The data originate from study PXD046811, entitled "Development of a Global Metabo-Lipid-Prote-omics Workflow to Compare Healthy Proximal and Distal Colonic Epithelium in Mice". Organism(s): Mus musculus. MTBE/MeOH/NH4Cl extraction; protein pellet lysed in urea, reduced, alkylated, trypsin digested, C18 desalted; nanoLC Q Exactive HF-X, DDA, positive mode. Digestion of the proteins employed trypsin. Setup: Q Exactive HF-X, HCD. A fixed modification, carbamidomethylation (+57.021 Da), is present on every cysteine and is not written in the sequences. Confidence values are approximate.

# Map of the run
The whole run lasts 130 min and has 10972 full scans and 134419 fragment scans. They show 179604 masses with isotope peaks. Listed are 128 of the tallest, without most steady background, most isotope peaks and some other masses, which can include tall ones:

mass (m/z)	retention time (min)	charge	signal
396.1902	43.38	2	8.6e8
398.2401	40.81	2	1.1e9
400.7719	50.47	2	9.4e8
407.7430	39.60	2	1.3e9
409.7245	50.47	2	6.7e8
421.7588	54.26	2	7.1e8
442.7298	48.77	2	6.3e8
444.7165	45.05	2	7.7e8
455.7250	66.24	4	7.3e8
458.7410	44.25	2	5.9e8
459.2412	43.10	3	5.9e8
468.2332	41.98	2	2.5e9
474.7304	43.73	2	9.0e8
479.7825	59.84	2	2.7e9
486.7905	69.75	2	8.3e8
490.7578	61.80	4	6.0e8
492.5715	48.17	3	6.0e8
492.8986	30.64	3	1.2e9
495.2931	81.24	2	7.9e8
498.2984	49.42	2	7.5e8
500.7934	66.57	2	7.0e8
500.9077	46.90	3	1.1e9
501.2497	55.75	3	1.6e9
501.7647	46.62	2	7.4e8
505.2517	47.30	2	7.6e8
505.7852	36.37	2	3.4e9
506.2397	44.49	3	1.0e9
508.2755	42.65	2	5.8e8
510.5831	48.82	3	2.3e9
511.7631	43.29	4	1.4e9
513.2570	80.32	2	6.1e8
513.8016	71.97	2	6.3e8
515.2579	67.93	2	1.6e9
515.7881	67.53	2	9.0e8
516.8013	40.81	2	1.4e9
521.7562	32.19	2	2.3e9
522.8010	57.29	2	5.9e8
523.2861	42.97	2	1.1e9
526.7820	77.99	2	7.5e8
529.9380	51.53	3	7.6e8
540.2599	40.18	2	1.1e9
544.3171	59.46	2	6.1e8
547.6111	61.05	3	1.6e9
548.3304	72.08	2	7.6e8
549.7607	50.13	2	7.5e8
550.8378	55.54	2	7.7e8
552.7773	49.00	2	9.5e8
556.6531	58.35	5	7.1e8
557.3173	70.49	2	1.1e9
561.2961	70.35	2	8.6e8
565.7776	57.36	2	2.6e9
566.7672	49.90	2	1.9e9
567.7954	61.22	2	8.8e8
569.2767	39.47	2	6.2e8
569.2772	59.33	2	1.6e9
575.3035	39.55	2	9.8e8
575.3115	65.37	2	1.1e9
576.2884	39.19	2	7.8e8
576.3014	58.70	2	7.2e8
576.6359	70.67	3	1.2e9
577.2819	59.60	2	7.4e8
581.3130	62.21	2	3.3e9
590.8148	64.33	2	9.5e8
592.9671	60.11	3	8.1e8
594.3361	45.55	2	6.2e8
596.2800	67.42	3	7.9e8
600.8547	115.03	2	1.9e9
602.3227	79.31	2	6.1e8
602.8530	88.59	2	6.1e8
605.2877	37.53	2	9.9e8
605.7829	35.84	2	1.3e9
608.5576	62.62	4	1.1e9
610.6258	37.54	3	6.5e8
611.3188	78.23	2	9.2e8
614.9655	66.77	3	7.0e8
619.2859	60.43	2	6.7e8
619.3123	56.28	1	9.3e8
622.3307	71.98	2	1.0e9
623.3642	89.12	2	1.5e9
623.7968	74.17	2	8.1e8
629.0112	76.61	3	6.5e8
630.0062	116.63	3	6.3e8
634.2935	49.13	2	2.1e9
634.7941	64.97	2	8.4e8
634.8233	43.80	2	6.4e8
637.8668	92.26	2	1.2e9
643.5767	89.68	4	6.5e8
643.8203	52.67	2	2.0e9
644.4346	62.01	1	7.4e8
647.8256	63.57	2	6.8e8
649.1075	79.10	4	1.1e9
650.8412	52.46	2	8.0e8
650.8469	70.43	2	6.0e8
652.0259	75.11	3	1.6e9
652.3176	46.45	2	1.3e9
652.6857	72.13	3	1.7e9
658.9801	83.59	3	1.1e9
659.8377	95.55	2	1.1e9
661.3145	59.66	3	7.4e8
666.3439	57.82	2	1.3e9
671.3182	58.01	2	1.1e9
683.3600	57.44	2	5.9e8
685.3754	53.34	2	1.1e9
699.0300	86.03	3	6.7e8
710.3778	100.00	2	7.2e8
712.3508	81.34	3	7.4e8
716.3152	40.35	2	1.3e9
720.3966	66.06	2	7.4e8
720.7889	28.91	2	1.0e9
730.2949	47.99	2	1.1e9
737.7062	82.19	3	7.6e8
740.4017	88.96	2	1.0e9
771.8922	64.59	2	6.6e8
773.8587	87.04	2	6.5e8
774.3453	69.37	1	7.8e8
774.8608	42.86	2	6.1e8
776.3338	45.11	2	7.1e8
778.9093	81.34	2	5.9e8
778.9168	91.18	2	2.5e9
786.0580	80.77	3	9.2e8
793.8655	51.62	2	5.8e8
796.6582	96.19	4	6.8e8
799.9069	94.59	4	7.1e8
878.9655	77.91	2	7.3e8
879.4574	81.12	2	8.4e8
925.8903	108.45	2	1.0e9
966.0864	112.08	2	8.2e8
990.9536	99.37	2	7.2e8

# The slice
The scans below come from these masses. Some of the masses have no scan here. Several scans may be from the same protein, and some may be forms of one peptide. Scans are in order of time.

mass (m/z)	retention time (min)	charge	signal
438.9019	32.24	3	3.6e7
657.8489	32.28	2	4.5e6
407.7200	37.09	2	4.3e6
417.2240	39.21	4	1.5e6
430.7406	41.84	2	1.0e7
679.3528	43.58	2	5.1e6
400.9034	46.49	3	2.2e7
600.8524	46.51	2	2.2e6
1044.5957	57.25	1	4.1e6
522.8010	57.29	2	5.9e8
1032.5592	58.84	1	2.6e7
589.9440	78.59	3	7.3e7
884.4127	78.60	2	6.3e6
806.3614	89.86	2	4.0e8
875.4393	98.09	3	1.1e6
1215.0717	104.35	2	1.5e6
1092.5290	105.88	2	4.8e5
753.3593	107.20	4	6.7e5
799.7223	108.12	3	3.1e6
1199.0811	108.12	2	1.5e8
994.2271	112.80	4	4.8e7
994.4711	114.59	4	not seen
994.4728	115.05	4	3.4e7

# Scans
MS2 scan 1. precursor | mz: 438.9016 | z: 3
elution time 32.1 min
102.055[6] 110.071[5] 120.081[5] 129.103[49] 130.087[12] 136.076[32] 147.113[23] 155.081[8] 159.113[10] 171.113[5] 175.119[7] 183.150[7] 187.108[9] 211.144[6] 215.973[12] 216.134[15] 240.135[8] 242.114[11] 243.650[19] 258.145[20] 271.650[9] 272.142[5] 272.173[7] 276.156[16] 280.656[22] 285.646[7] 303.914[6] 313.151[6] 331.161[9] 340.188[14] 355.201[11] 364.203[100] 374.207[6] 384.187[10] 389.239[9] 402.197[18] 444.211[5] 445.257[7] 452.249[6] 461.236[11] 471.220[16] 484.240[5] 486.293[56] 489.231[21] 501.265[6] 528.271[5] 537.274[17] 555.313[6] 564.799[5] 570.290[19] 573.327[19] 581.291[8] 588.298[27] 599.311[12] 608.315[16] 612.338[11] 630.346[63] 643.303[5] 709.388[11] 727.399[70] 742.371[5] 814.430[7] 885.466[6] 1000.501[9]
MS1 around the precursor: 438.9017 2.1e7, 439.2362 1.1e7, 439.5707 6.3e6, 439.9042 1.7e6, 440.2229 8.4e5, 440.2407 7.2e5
Peptide: VSKDASPGSPLEK (prob. 99%)
Protein: Hydroxymethylglutaryl-CoA synthase, mitochondrial (Hmgcs2, P54869)
Assignments: 102.055 E immonium, 129.103 y_1-H2O, 130.087 y_1-NH3, 147.113 y_1, 155.081 internal PG, 159.113 a_2, 183.150 internal PL-CO, 187.108 b_2, 211.144 internal PL, 216.134 internal SK, 242.114 internal SPG, 243.650 y_4^2+, 258.145 y_2-H2O, 276.156 y_2, 285.646 b_6-H2O^2+, 313.151 internal ASPG, 331.161 internal SKD, 340.188 internal PLE, 355.201 y_7-H2O^2+, 364.203 y_7^2+, 389.239 y_3, 402.197 internal SKDA, 452.249 internal PGSPL, 484.240 b_5-NH3, 486.293 y_4, 501.265 b_5, 555.313 y_5-H2O, 564.799 y_11^2+, 570.290 b_6-H2O, 573.327 y_5, 581.291 internal PGSPLE, 588.298 b_6, 599.311 y_12-H2O^2+, 608.315 y_12^2+, 612.338 y_6-H2O, 630.346 y_6, 709.388 y_7-H2O, 727.399 y_7, 742.371 b_8, 814.430 y_8, 885.466 y_9, 1000.501 y_10

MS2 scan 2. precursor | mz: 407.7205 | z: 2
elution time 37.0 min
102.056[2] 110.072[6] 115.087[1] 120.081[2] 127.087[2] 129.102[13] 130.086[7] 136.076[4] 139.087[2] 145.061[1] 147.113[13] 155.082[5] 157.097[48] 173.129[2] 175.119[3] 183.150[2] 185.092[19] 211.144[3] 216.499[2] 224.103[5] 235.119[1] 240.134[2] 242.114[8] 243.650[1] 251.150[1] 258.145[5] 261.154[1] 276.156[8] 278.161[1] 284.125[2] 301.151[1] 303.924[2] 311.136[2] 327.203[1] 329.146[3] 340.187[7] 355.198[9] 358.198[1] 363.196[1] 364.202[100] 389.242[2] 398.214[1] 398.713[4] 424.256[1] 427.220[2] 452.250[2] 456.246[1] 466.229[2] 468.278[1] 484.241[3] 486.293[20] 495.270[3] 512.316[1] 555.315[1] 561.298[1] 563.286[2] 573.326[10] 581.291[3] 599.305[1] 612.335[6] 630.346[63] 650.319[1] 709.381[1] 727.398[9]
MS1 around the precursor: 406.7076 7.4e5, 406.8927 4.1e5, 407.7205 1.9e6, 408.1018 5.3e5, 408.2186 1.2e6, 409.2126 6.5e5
Compared with scan 1, the neutral mass is about 500.26 Da lighter. Shared peaks include that scan's y_2, y_3, y_4, y_4^2+, y_5, y_6, y_7 and y_7^2+. Shifted by that mass: scan 1's b_8 to 242.114 (b_3 here).
Peptide: SPGSPLEK (prob. 99%)
Protein: Hydroxymethylglutaryl-CoA synthase, mitochondrial (Hmgcs2, P54869)
Assignments: 102.056 E immonium, 127.087 internal PG-CO, 129.102 y_1-H2O, 130.086 y_1-NH3, 145.061 internal GS, 147.113 y_1, 155.082 internal PG, 157.097 a_2, 183.150 internal PL-CO, 185.092 b_2, 211.144 internal PL, 224.103 b_3-H2O, 242.114 b_3, 243.650 y_4^2+, 258.145 y_2-H2O, 276.156 y_2, 278.161 y_5-H2O^2+, 301.151 a_4, 311.136 b_4-H2O, 329.146 b_4, 340.187 internal PLE, 355.198 y_7-H2O^2+, 364.202 y_7^2+, 389.242 y_3, 398.713 prec-H2O^2+, 427.220 internal SPLE, 452.250 internal PGSPL, 468.278 y_4-H2O, 486.293 y_4, 555.315 y_5-H2O, 573.326 y_5, 581.291 internal PGSPLE, 612.335 y_6-H2O, 630.346 y_6, 650.319 b_7-H2O, 727.398 y_7

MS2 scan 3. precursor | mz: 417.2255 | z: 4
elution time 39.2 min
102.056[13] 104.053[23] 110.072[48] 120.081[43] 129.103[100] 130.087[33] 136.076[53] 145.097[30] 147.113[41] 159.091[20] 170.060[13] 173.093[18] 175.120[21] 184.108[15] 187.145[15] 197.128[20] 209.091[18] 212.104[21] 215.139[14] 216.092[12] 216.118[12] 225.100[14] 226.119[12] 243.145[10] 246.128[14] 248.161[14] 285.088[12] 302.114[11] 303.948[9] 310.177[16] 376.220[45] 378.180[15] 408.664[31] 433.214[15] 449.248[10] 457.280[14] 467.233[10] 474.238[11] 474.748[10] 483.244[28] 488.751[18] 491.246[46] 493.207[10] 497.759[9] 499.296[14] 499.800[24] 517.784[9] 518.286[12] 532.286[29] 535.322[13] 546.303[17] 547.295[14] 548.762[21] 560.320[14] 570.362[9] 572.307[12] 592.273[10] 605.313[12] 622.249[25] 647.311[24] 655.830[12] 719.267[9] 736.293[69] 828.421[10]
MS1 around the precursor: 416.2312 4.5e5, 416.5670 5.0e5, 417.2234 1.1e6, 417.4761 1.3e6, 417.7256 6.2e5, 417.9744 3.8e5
Peptide: NKLTIMHSHIN[+0.9840]GATK (prob. 99%)
Protein: E3 ubiquitin/ISG15 ligase TRIM25 (Trim25, Q61510)
Assignments: 104.053 M immonium, 110.072 H immonium, 129.103 y_1-H2O, 130.087 y_1-NH3, 147.113 y_1, 226.119 b_2-NH3, 243.145 b_2, 246.128 y_5^2+, 248.161 y_2, 376.220 y_4, 457.280 b_4, 474.238 y_9-H2O^2+, 483.244 y_9^2+, 491.246 y_5, 548.762 y_10^2+, 570.362 b_5, 605.313 y_11^2+, 647.311 y_12-NH3^2+, 655.830 y_12^2+, 828.421 y_8

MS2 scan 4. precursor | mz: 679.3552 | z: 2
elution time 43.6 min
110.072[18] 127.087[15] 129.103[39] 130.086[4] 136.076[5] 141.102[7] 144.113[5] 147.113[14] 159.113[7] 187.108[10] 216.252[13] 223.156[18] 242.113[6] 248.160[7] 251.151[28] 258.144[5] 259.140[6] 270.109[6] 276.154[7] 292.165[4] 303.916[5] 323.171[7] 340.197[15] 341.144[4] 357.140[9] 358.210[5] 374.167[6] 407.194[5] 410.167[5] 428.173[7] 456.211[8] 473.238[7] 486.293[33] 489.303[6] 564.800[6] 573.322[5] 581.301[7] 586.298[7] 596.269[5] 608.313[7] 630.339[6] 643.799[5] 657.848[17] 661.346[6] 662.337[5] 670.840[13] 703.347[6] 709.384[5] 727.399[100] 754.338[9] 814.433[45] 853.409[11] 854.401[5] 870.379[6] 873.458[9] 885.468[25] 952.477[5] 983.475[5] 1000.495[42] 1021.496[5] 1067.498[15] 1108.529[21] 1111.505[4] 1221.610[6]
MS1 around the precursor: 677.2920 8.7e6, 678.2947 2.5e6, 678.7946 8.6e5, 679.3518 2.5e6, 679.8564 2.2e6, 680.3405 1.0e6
Relative to scan 1, this peptide measures about 43.01 Da heavier. Recurring here: scan 1's y_5, y_6, y_7, y_8, y_9, y_10, y_11^2+ and y_12^2+.
Peptide: [+43.0058]-VSKDASPGSPLEK (prob. 65%) / VSK[+43.0058]DASPGSPLEK (prob. 20%)
The doubt is over which residue is modified.
Protein: Hydroxymethylglutaryl-CoA synthase, mitochondrial (Hmgcs2, P54869)
Assignments, assuming the first: 129.103 y_1-H2O, 130.086 y_1-NH3, 147.113 y_1, 242.113 internal SPG, 258.144 y_2-H2O, 276.154 y_2, 340.197 b_3-H2O, 358.210 b_3, 456.211 b_4-NH3, 473.238 b_4, 486.293 y_4, 564.800 y_11^2+, 573.322 y_5, 608.313 y_12^2+, 630.339 y_6, 670.840 prec-NH3^2+, 709.384 y_7-H2O, 727.399 y_7, 814.433 y_8, 854.401 b_9-H2O, 885.468 y_9, 983.475 y_10-NH3, 1000.495 y_10

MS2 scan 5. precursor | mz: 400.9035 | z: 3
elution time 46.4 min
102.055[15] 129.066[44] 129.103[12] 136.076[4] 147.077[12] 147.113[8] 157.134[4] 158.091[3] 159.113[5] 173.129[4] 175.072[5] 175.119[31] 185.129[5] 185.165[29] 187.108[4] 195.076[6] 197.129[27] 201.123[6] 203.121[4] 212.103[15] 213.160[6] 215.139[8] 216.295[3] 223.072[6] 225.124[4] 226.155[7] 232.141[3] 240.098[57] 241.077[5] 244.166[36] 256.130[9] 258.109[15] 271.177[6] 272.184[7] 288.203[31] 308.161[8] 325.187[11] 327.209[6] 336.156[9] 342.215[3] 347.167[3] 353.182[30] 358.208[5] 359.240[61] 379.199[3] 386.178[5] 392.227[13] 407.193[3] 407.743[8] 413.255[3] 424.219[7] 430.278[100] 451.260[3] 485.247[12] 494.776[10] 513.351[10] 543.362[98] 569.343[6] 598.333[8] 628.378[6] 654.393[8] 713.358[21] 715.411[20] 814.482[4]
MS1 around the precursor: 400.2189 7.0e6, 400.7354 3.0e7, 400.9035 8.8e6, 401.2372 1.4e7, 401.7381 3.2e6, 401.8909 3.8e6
Peptide: LVSSVSDLPKR (prob. 90%)
Protein: Hydroxymethylglutaryl-CoA synthase, mitochondrial (Hmgcs2, P54869)
Assignments: 158.091 y_1-NH3, 175.119 y_1, 185.165 a_2, 213.160 b_2, 358.208 y_6^2+, 407.743 y_7^2+, 451.260 y_8^2+, 494.776 y_9^2+, 513.351 y_4, 628.378 y_5, 715.411 y_6, 814.482 y_7

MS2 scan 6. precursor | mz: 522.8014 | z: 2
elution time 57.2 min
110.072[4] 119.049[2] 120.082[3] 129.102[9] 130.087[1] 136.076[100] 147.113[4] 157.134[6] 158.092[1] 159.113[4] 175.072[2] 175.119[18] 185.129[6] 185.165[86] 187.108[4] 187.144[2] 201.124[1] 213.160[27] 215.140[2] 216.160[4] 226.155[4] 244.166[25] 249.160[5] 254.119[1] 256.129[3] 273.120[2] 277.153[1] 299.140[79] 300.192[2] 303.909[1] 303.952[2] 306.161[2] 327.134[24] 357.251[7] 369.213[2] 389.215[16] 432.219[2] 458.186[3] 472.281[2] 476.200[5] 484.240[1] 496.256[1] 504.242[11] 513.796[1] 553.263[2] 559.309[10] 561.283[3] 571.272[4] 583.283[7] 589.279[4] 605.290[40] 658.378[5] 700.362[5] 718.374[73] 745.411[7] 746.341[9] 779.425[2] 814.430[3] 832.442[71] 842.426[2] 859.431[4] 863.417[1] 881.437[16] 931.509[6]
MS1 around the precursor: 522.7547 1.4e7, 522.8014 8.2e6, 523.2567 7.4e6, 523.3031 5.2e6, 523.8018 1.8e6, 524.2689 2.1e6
Relative to scan 5, this peptide measures about 156.10 Da lighter. Recurring here: that scan's b_2. Moved by the same mass: that scan's y_4 to 357.251 (y_3 here), y_5 to 472.281 (y_4 here), y_6 to 559.309 (y_5 here), y_7 to 658.378 (y_6 here).
Peptide: LVSSVSDLPK (prob. 99%)
Protein: Hydroxymethylglutaryl-CoA synthase, mitochondrial (Hmgcs2, P54869)
Assignments: 129.102 y_1-H2O, 130.087 y_1-NH3, 147.113 y_1, 185.165 a_2, 213.160 b_2, 226.155 y_2-H2O, 244.166 y_2, 300.192 b_3, 357.251 y_3, 369.213 b_4-H2O, 472.281 y_4, 513.796 prec-H2O^2+, 559.309 y_5, 658.378 y_6, 745.411 y_7, 814.430 y_8-H2O, 832.442 y_8, 931.509 y_9

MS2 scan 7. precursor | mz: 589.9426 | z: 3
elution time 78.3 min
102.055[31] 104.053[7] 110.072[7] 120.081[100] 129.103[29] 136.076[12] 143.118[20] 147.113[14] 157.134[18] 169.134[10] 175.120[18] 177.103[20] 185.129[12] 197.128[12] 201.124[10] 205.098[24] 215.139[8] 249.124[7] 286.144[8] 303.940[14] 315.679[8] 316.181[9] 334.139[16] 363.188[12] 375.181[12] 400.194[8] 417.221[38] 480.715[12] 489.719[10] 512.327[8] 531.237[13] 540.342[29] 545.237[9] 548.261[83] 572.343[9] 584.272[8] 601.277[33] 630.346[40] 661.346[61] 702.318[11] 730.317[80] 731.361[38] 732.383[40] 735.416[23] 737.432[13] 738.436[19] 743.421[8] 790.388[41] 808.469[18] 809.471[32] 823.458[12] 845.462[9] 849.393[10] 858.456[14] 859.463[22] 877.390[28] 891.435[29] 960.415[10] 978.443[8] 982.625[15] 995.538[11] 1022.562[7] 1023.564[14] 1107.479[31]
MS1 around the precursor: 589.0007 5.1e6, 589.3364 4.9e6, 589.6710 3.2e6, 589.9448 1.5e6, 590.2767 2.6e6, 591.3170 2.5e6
Peptide: RMSPEEFTEIMNQR (prob. 99%)
Protein: Hydroxymethylglutaryl-CoA synthase, mitochondrial (Hmgcs2, P54869)
Assignments: 102.055 E immonium, 104.053 M immonium, 120.081 F immonium, 175.120 y_1, 249.124 internal FT, 375.181 b_3, 400.194 y_3-NH3, 417.221 y_3, 480.715 b_8-H2O^2+, 489.719 b_8^2+, 531.237 y_4-NH3, 545.237 b_9-H2O^2+, 548.261 y_4, 584.272 y_9^2+, 601.277 b_5, 661.346 y_5, 730.317 b_6, 790.388 y_6, 849.393 a_7, 877.390 b_7, 891.435 y_7, 960.415 b_8-H2O, 978.443 b_8, 1107.479 b_9
Probably co-isolated: KGVNLPGAAVDLPAVSEK [z=3] - 147.113 y_1, 363.188 y_3, 630.346 y_6, 737.432 b_8, 808.469 b_9, 858.456 y_8, 1022.562 b_11

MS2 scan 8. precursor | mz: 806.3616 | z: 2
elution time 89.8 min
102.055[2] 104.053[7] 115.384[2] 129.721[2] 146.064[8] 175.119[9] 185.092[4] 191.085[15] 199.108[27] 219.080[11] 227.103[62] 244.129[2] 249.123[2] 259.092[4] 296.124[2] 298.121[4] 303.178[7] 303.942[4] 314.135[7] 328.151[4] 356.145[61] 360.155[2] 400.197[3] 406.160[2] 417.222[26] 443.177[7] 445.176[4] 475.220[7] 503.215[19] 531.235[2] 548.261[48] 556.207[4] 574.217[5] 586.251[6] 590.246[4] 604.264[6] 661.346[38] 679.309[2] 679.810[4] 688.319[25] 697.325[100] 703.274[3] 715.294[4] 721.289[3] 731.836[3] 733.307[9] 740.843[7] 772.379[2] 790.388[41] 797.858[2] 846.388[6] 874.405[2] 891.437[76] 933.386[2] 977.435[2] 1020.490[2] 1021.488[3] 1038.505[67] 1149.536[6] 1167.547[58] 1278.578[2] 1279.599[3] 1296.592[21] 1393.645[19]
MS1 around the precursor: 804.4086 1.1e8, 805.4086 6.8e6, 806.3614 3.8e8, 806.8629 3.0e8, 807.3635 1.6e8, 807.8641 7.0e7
Against scan 7, this peptide measures about 156.10 Da lighter. The peaks in common include that scan's y_1, y_3, y_4, y_5, y_6 and y_7. Shifted by that mass: that scan's b_3 to 219.080 (b_2 here), b_5 to 445.176 (b_4 here), b_6 to 574.217 (b_5 here), b_7 to 721.289 (b_6 here).
Peptide: MSPEEFTEIMNQR (prob. 99%)
Protein: Hydroxymethylglutaryl-CoA synthase, mitochondrial (Hmgcs2, P54869)
Assignments: 102.055 E immonium, 104.053 M immonium, 175.119 y_1, 185.092 internal SP, 191.085 a_2, 199.108 internal PE-CO, 219.080 b_2, 227.103 internal PE, 249.123 internal FT, 259.092 internal EE, 296.124 internal SPE-H2O, 298.121 b_3-H2O, 303.178 y_2, 314.135 internal SPE, 356.145 internal PEE, 400.197 y_3-NH3, 406.160 internal EEF, 417.222 y_3, 443.177 internal SPEE, 445.176 b_4, 475.220 internal TEIM, 503.215 internal PEEF, 531.235 y_4-NH3, 548.261 y_4, 556.207 b_5-H2O, 574.217 b_5, 604.264 internal PEEFT, 661.346 y_5, 688.319 y_11-H2O^2+, 697.325 y_11^2+, 703.274 b_6-H2O, 721.289 b_6, 731.836 y_12-H2O^2+, 733.307 internal PEEFTE, 740.843 y_12^2+, 772.379 y_6-H2O, 790.388 y_6, 874.405 y_7-NH3, 891.437 y_7, 1020.490 y_8-H2O, 1021.488 y_8-NH3, 1038.505 y_8, 1149.536 y_9-H2O, 1167.547 y_9, 1278.578 y_10-H2O, 1296.592 y_10, 1393.645 y_11

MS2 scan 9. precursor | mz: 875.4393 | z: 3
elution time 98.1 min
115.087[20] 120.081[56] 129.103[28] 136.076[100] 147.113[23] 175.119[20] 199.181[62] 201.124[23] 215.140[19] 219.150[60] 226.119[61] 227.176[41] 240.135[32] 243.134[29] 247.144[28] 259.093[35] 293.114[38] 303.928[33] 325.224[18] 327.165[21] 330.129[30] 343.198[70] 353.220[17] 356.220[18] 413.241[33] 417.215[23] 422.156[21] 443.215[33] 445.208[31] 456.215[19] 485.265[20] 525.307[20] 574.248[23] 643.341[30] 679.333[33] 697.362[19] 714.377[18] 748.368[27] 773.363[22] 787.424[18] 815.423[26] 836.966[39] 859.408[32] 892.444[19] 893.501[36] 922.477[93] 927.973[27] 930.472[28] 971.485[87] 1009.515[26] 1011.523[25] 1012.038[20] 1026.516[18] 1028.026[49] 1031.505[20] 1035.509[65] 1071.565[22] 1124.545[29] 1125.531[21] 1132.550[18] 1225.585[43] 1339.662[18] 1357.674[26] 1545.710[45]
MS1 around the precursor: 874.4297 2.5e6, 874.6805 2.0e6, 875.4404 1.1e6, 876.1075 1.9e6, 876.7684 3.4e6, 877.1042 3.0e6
Peptide: FVEEYIPTQEIQVTSIHWNYK (prob. 60%)
Protein: Rab-like protein 6 (Rabl6, Q5U3K5), if the peptide is right
Assignments: 120.081 F immonium, 129.103 y_1-H2O, 136.076 Y immonium, 147.113 y_1, 219.150 a_2, 247.144 b_2, 922.477 y_15^2+, 1031.505 y_8-NH3

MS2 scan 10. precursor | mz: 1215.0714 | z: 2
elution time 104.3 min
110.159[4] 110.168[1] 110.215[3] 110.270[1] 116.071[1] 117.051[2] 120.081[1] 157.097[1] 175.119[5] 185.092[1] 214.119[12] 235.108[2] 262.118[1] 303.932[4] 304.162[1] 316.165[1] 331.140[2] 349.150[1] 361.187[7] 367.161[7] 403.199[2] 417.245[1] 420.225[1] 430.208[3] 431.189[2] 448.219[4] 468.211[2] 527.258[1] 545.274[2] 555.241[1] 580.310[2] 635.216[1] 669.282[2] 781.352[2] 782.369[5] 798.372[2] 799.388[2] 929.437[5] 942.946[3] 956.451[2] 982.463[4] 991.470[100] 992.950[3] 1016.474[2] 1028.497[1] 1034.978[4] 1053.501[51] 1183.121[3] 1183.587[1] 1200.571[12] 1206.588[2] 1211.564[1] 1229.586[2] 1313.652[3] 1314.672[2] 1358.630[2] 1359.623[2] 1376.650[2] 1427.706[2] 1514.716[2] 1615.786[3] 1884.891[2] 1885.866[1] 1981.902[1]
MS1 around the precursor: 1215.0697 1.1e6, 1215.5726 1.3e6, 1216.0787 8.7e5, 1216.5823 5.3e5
Peptide: VNFSPPGDTSNLFPGTW[+31.9898]YLER (prob. 90%)
Protein: Hydroxymethylglutaryl-CoA synthase, mitochondrial (Hmgcs2, P54869)
Assignments: 120.081 F immonium, 157.097 internal SP-CO, 175.119 y_1, 185.092 internal SP, 214.119 b_2, 235.108 internal FS, 262.118 internal NF, 304.162 y_2, 331.140 internal NFS-H2O, 349.150 internal NFS, 361.187 b_3, 367.161 internal PPGD, 403.199 internal FPGT, 417.245 y_3, 420.225 a_4, 430.208 b_4-H2O, 431.189 b_4-NH3, 448.219 b_4, 468.211 internal PPGDT, 527.258 b_5-H2O, 545.274 b_5, 555.241 internal PPGDTS, 580.310 y_4, 781.352 y_5-NH3, 798.372 y_5, 799.388 y_13-H2O^2+, 942.946 y_16^2+, 956.451 y_7, 982.463 y_17-H2O^2+, 991.470 y_17^2+, 1034.978 y_18^2+, 1053.501 y_8, 1200.571 y_9, 1211.564 b_12-H2O, 1229.586 b_12, 1313.652 y_10, 1358.630 b_13-H2O, 1359.623 b_13-NH3, 1376.650 b_13, 1427.706 y_11, 1514.716 y_12, 1615.786 y_13, 1884.891 y_16, 1981.902 y_17

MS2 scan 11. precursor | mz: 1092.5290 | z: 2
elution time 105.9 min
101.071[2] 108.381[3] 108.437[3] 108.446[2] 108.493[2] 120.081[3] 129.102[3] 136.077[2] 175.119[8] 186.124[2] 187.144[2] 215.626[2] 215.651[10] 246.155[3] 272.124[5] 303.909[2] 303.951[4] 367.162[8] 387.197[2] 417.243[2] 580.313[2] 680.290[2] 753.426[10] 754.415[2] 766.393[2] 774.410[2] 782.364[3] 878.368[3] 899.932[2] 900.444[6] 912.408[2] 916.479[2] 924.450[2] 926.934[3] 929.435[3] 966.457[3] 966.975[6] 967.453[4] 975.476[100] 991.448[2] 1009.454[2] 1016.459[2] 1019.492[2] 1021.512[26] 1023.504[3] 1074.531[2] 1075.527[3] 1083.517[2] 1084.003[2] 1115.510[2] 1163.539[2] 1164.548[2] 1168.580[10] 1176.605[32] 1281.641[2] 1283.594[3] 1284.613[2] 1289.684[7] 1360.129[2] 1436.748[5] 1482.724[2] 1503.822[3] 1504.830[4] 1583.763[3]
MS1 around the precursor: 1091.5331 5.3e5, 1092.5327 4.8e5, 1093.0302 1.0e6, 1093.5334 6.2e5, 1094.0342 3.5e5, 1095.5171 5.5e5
Relative to scan 10, this peptide measures about 245.08 Da lighter. Recurring here: that scan's y_1, y_3 and y_4.
Peptide: FSPPGDTSNLFPGTWYLER (prob. 99%)
Protein: Hydroxymethylglutaryl-CoA synthase, mitochondrial (Hmgcs2, P54869)
Assignments: 120.081 F immonium, 136.077 Y immonium, 175.119 y_1, 367.162 internal PPGD, 417.243 y_3, 580.313 y_4, 766.393 y_5, 924.450 y_7, 926.934 y_16^2+, 966.457 y_17-H2O^2+, 966.975 y_17-NH3^2+, 975.476 y_17^2+, 1016.459 b_10, 1021.512 y_8, 1083.517 prec-H2O^2+, 1084.003 prec-NH3^2+, 1163.539 b_11, 1164.548 b_11 isotope, 1168.580 y_9, 1281.641 y_10, 1482.724 y_12, 1583.763 y_13

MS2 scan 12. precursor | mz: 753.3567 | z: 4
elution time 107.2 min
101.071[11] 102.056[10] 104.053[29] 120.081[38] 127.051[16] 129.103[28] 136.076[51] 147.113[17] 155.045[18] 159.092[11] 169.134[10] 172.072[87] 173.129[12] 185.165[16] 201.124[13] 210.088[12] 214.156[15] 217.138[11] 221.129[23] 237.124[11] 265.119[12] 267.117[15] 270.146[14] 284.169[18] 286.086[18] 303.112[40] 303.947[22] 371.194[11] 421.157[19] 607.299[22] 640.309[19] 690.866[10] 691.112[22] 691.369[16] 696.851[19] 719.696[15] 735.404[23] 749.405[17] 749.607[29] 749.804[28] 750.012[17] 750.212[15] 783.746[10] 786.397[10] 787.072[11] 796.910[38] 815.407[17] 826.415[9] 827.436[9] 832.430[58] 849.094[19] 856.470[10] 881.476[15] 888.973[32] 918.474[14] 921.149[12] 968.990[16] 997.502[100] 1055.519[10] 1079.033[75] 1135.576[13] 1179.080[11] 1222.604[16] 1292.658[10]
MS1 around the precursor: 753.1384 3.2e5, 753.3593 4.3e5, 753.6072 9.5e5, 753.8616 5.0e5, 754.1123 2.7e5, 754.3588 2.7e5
Peptide: GNMYTSSLYGCLASLLSHHSAQELAGSR (prob. 99%)
Protein: Hydroxymethylglutaryl-CoA synthase, mitochondrial (Hmgcs2, P54869)
Assignments: 101.071 Q immonium, 102.056 E immonium, 104.053 M immonium, 136.076 Y immonium, 155.045 b_2-NH3, 172.072 b_2, 173.129 internal SL-CO, 201.124 internal SL, 237.124 internal YT-CO, 265.119 internal YT, 286.086 b_3-NH3, 303.112 b_3, 371.194 internal QEL, 640.309 y_12^2+, 696.851 y_13^2+, 719.696 y_20^3+, 786.397 y_22^3+, 796.910 y_15^2+, 815.407 y_23^3+, 832.430 y_16^2+, 849.094 y_24^3+, 888.973 y_17^2+, 918.474 y_9, 968.990 y_18^2+, 997.502 y_19^2+, 1055.519 y_10, 1079.033 y_20^2+, 1135.576 y_21^2+, 1179.080 y_22^2+, 1222.604 y_23^2+

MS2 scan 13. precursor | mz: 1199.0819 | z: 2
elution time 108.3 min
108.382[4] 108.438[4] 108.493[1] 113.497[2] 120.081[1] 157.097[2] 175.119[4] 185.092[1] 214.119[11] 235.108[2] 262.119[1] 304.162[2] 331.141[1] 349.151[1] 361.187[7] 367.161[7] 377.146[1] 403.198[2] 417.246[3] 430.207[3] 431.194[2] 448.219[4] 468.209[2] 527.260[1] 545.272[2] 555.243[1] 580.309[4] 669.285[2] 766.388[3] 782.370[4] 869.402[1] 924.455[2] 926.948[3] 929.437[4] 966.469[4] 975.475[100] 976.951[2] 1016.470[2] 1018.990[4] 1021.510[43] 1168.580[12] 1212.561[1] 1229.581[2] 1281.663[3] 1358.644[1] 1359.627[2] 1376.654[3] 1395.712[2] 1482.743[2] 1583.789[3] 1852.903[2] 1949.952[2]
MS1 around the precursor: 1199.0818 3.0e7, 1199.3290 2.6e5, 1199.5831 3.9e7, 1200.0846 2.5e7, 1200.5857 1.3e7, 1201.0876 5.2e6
Compared with scan 10, the neutral mass is about 31.98 Da lighter. Recurring here: that scan's b_4, b_5, b_12, b_13, y_1, y_2, y_3 and y_4. Moved by the same mass: that scan's y_5 to 766.388, y_7 to 924.455, y_8 to 1021.510, y_9 to 1168.580, y_10 to 1281.663.
Peptide: VNFSPPGDTSNLFPGTWYLER (prob. 99%)
Protein: Hydroxymethylglutaryl-CoA synthase, mitochondrial (Hmgcs2, P54869)
Assignments: 120.081 F immonium, 157.097 internal SP-CO, 175.119 y_1, 185.092 internal SP, 214.119 b_2, 235.108 internal FS, 262.119 internal NF, 304.162 y_2, 331.141 internal NFS-H2O, 349.151 internal NFS, 361.187 b_3, 367.161 internal PPGD, 403.198 internal FPGT, 417.246 y_3, 430.207 b_4-H2O, 431.194 b_4-NH3, 448.219 b_4, 468.209 internal PPGDT, 527.260 b_5-H2O, 545.272 b_5, 555.243 internal PPGDTS, 580.309 y_4, 766.388 y_5, 924.455 y_7, 926.948 y_16^2+, 966.469 y_17-H2O^2+, 975.475 y_17^2+, 1018.990 y_18^2+, 1021.510 y_8, 1168.580 y_9, 1212.561 b_12-NH3, 1229.581 b_12, 1281.663 y_10, 1358.644 b_13-H2O, 1359.627 b_13-NH3, 1376.654 b_13, 1395.712 y_11, 1482.743 y_12, 1583.789 y_13, 1852.903 y_16, 1949.952 y_17

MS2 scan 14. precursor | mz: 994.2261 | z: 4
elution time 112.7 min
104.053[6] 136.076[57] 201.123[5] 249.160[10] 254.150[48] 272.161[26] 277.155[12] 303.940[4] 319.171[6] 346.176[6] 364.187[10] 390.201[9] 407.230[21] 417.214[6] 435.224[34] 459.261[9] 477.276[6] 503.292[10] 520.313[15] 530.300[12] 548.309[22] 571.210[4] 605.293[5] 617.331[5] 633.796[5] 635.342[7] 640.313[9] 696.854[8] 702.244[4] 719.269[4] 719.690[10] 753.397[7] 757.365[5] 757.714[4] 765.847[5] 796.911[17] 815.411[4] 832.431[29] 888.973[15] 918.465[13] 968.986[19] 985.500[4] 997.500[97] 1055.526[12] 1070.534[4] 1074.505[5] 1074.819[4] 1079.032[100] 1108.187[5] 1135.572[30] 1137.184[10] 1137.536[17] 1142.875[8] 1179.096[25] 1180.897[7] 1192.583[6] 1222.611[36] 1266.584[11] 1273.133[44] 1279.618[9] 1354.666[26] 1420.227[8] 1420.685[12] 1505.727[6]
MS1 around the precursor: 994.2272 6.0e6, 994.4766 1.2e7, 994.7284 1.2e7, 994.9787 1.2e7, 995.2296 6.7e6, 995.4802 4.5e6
Compared with scan 12, the neutral mass is about 963.48 Da heavier. Shared peaks include scan 12's y_18^2+, y_19^2+, y_20^2+, y_20^3+, y_21^2+, y_22^2+, y_23^2+ and y_23^3+. Moved by the same mass: that scan's b_3 to 1266.584 (b_12 here).
Peptide: ASLYLSTNNGNMYTSSLYGCLASLLSHHSAQELAGSR (prob. 99%)
Protein: Hydroxymethylglutaryl-CoA synthase, mitochondrial (Hmgcs2, P54869)
Assignments: 104.053 M immonium, 136.076 Y immonium, 201.123 internal SL, 249.160 internal LY-CO, 254.150 b_3-H2O, 272.161 b_3, 277.155 internal LY, 319.171 y_3, 346.176 internal SLY-H2O, 364.187 internal SLY, 407.230 a_4, 417.214 b_4-H2O, 435.224 b_4, 477.276 internal SLYL, 503.292 y_5, 520.313 a_5, 530.300 b_5-H2O, 548.309 b_5, 617.331 b_6-H2O, 635.342 b_6, 640.313 y_12^2+, 696.854 y_13^2+, 719.690 y_20^3+, 753.397 y_14^2+, 796.911 y_15^2+, 815.411 y_23^3+, 832.431 y_16^2+, 888.973 y_17^2+, 918.465 y_9, 968.986 y_18^2+, 997.500 y_19^2+, 1055.526 y_10, 1079.032 y_20^2+, 1135.572 y_21^2+, 1142.875 y_32^3+, 1179.096 y_22^2+, 1192.583 y_11, 1222.611 y_23^2+, 1266.584 b_12, 1273.133 y_24^2+, 1279.618 y_12, 1354.666 y_25^2+, 1505.727 y_28^2+

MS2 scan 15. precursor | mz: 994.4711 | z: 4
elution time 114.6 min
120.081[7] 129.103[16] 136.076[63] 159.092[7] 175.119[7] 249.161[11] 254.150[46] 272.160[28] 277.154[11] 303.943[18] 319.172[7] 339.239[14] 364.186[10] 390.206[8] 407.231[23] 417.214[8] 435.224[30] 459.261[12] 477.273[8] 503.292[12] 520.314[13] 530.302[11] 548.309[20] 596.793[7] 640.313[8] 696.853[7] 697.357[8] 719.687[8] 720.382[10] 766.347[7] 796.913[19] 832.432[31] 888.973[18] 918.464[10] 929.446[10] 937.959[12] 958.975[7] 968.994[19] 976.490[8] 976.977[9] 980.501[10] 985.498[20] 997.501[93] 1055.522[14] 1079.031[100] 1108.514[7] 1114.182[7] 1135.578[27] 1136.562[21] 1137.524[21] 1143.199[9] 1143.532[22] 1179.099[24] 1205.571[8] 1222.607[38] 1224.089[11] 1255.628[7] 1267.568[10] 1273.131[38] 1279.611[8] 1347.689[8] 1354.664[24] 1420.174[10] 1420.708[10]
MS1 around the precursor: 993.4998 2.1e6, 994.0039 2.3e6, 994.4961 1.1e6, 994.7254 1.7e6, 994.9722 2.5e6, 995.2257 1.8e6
Compared with scan 14, this peptide measures about 0.98 Da heavier. The peaks in common include that scan's y_19^2+, y_20^2+, y_20^3+, y_21^2+, y_22^2+, y_23^2+, y_24^2+ and y_25^2+. Shifted by that mass, divided by the ion's charge: scan 14's b_12 to 1267.568, y_32^3+ to 1143.199.
Peptide: ASLYLSTNN[+0.9840]GNMYTSSLYGCLASLLSHHSAQELAGSR (prob. 70%) / ASLYLSTN[+0.9840]NGNMYTSSLYGCLASLLSHHSAQELAGSR (prob. 15%) / ASLYLSTNNGN[+0.9840]MYTSSLYGCLASLLSHHSAQELAGSR (prob. 10%)
The doubt is over which residue is modified.
Protein: Hydroxymethylglutaryl-CoA synthase, mitochondrial (Hmgcs2, P54869)
Assignments, assuming the first: 136.076 Y immonium, 175.119 y_1, 249.161 internal LY-CO, 254.150 b_3-H2O, 272.160 b_3, 277.154 internal LY, 319.172 y_3, 364.186 internal SLY, 390.206 y_4, 407.231 a_4, 417.214 b_4-H2O, 435.224 b_4, 477.273 internal SLYL, 503.292 y_5, 520.314 a_5, 530.302 b_5-H2O, 548.309 b_5, 596.793 y_11^2+, 640.313 y_12^2+, 696.853 y_13^2+, 697.357 y_13^2+ isotope, 719.687 y_20^3+, 796.913 y_15^2+, 832.432 y_16^2+, 888.973 y_17^2+, 918.464 y_9, 968.994 y_18^2+, 997.501 y_19^2+, 1055.522 y_10, 1079.031 y_20^2+, 1114.182 y_31^3+, 1135.578 y_21^2+, 1143.199 y_32^3+, 1143.532 y_32^3+ isotope, 1179.099 y_22^2+, 1222.607 y_23^2+, 1267.568 b_12, 1273.131 y_24^2+, 1279.611 y_12, 1354.664 y_25^2+, 1420.174 y_26^2+

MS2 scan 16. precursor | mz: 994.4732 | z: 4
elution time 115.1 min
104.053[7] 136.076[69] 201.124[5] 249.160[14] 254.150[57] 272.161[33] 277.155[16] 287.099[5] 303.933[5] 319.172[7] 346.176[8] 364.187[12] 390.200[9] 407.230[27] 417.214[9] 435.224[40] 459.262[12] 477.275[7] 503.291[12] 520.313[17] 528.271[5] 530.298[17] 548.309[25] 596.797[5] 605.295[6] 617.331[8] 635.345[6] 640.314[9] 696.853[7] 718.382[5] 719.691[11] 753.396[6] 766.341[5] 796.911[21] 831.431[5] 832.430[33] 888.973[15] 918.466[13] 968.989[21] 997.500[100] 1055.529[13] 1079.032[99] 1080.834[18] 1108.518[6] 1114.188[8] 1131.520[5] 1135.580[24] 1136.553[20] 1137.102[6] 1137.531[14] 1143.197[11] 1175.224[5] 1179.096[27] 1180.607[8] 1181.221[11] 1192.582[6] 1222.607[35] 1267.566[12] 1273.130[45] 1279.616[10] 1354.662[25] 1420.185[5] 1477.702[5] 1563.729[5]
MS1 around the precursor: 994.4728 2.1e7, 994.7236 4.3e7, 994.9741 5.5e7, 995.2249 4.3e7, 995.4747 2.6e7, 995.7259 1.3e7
Compared with scan 14, the neutral mass is about 0.99 Da heavier. Recurring here: that scan's y_19^2+, y_20^2+, y_20^3+, y_21^2+, y_22^2+, y_23^2+, y_24^2+ and y_25^2+. Moved by the same mass, divided by the ion's charge: that scan's b_12 to 1267.566, y_32^3+ to 1143.197.
Peptide: ASLYLSTNN[+0.9840]GNMYTSSLYGCLASLLSHHSAQELAGSR (prob. 65%) / ASLYLSTNNGN[+0.9840]MYTSSLYGCLASLLSHHSAQELAGSR (prob. 20%) / ASLYLSTN[+0.9840]NGNMYTSSLYGCLASLLSHHSAQELAGSR (prob. 10%)
The doubt is over which residue is modified.
Protein: Hydroxymethylglutaryl-CoA synthase, mitochondrial (Hmgcs2, P54869)
Assignments, assuming the first: 104.053 M immonium, 136.076 Y immonium, 201.124 internal SL, 249.160 internal LY-CO, 254.150 b_3-H2O, 272.161 b_3, 277.155 internal LY, 287.099 internal NN[+0.9840]G, 319.172 y_3, 346.176 internal SLY-H2O, 364.187 internal SLY, 407.230 a_4, 417.214 b_4-H2O, 435.224 b_4, 477.275 internal SLYL, 503.291 y_5, 520.313 a_5, 528.271 y_10^2+, 530.298 b_5-H2O, 548.309 b_5, 596.797 y_11^2+, 617.331 b_6-H2O, 635.345 b_6, 640.314 y_12^2+, 696.853 y_13^2+, 718.382 b_7-H2O, 719.691 y_20^3+, 753.396 y_14^2+, 796.911 y_15^2+, 831.431 y_8, 832.430 y_16^2+, 888.973 y_17^2+, 918.466 y_9, 968.989 y_18^2+, 997.500 y_19^2+, 1055.529 y_10, 1079.032 y_20^2+, 1114.188 y_31^3+, 1135.580 y_21^2+, 1143.197 y_32^3+, 1179.096 y_22^2+, 1192.582 y_11, 1222.607 y_23^2+, 1267.566 b_12, 1273.130 y_24^2+, 1279.616 y_12, 1354.662 y_25^2+, 1420.185 y_26^2+, 1563.729 b_29-H2O^2+

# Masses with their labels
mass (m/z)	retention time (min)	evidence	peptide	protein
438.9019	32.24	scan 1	VSKDASPGSPLEK	Hmgcs2
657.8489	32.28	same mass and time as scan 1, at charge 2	VSKDASPGSPLEK	Hmgcs2
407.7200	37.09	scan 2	SPGSPLEK	Hmgcs2
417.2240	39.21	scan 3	NKLTIMHSHIN[+0.9840]GATK	Trim25
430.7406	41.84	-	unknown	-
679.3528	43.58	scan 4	[+43.0058]-VSKDASPGSPLEK (site uncertain)	Hmgcs2
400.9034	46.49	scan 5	LVSSVSDLPKR	Hmgcs2
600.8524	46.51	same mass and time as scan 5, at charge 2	LVSSVSDLPKR	Hmgcs2
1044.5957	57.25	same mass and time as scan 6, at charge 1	LVSSVSDLPK	Hmgcs2
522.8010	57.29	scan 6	LVSSVSDLPK	Hmgcs2
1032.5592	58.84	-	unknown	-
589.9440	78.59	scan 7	RMSPEEFTEIMNQR	Hmgcs2
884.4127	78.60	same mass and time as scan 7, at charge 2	RMSPEEFTEIMNQR	Hmgcs2
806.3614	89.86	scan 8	MSPEEFTEIMNQR	Hmgcs2
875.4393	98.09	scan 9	FVEEYIPTQEIQVTSIHWNYK (uncertain)	Rabl6, if the peptide is right
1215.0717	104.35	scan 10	VNFSPPGDTSNLFPGTW[+31.9898]YLER	Hmgcs2
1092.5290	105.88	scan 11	FSPPGDTSNLFPGTWYLER	Hmgcs2
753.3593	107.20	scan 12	GNMYTSSLYGCLASLLSHHSAQELAGSR	Hmgcs2
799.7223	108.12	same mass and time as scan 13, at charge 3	VNFSPPGDTSNLFPGTWYLER	Hmgcs2
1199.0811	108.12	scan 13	VNFSPPGDTSNLFPGTWYLER	Hmgcs2
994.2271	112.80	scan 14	ASLYLSTNNGNMYTSSLYGCLASLLSHHSAQELAGSR	Hmgcs2
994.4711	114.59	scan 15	ASLYLSTNN[+0.9840]GNMYTSSLYGCLASLLSHHSAQELAGSR (site uncertain)	Hmgcs2
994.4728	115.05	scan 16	ASLYLSTNN[+0.9840]GNMYTSSLYGCLASLLSHHSAQELAGSR (site uncertain)	Hmgcs2

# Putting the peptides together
- Scans 1, 2, 4, 5, 6, 7, 8, 10, 11, 12, 13, 14, 15 and 16: 10 peptides of Hydroxymethylglutaryl-CoA synthase, mitochondrial (Hmgcs2, P54869). These scans cover residues 370-406, 425-448, 454-467 and 474-494 of its 508 residues.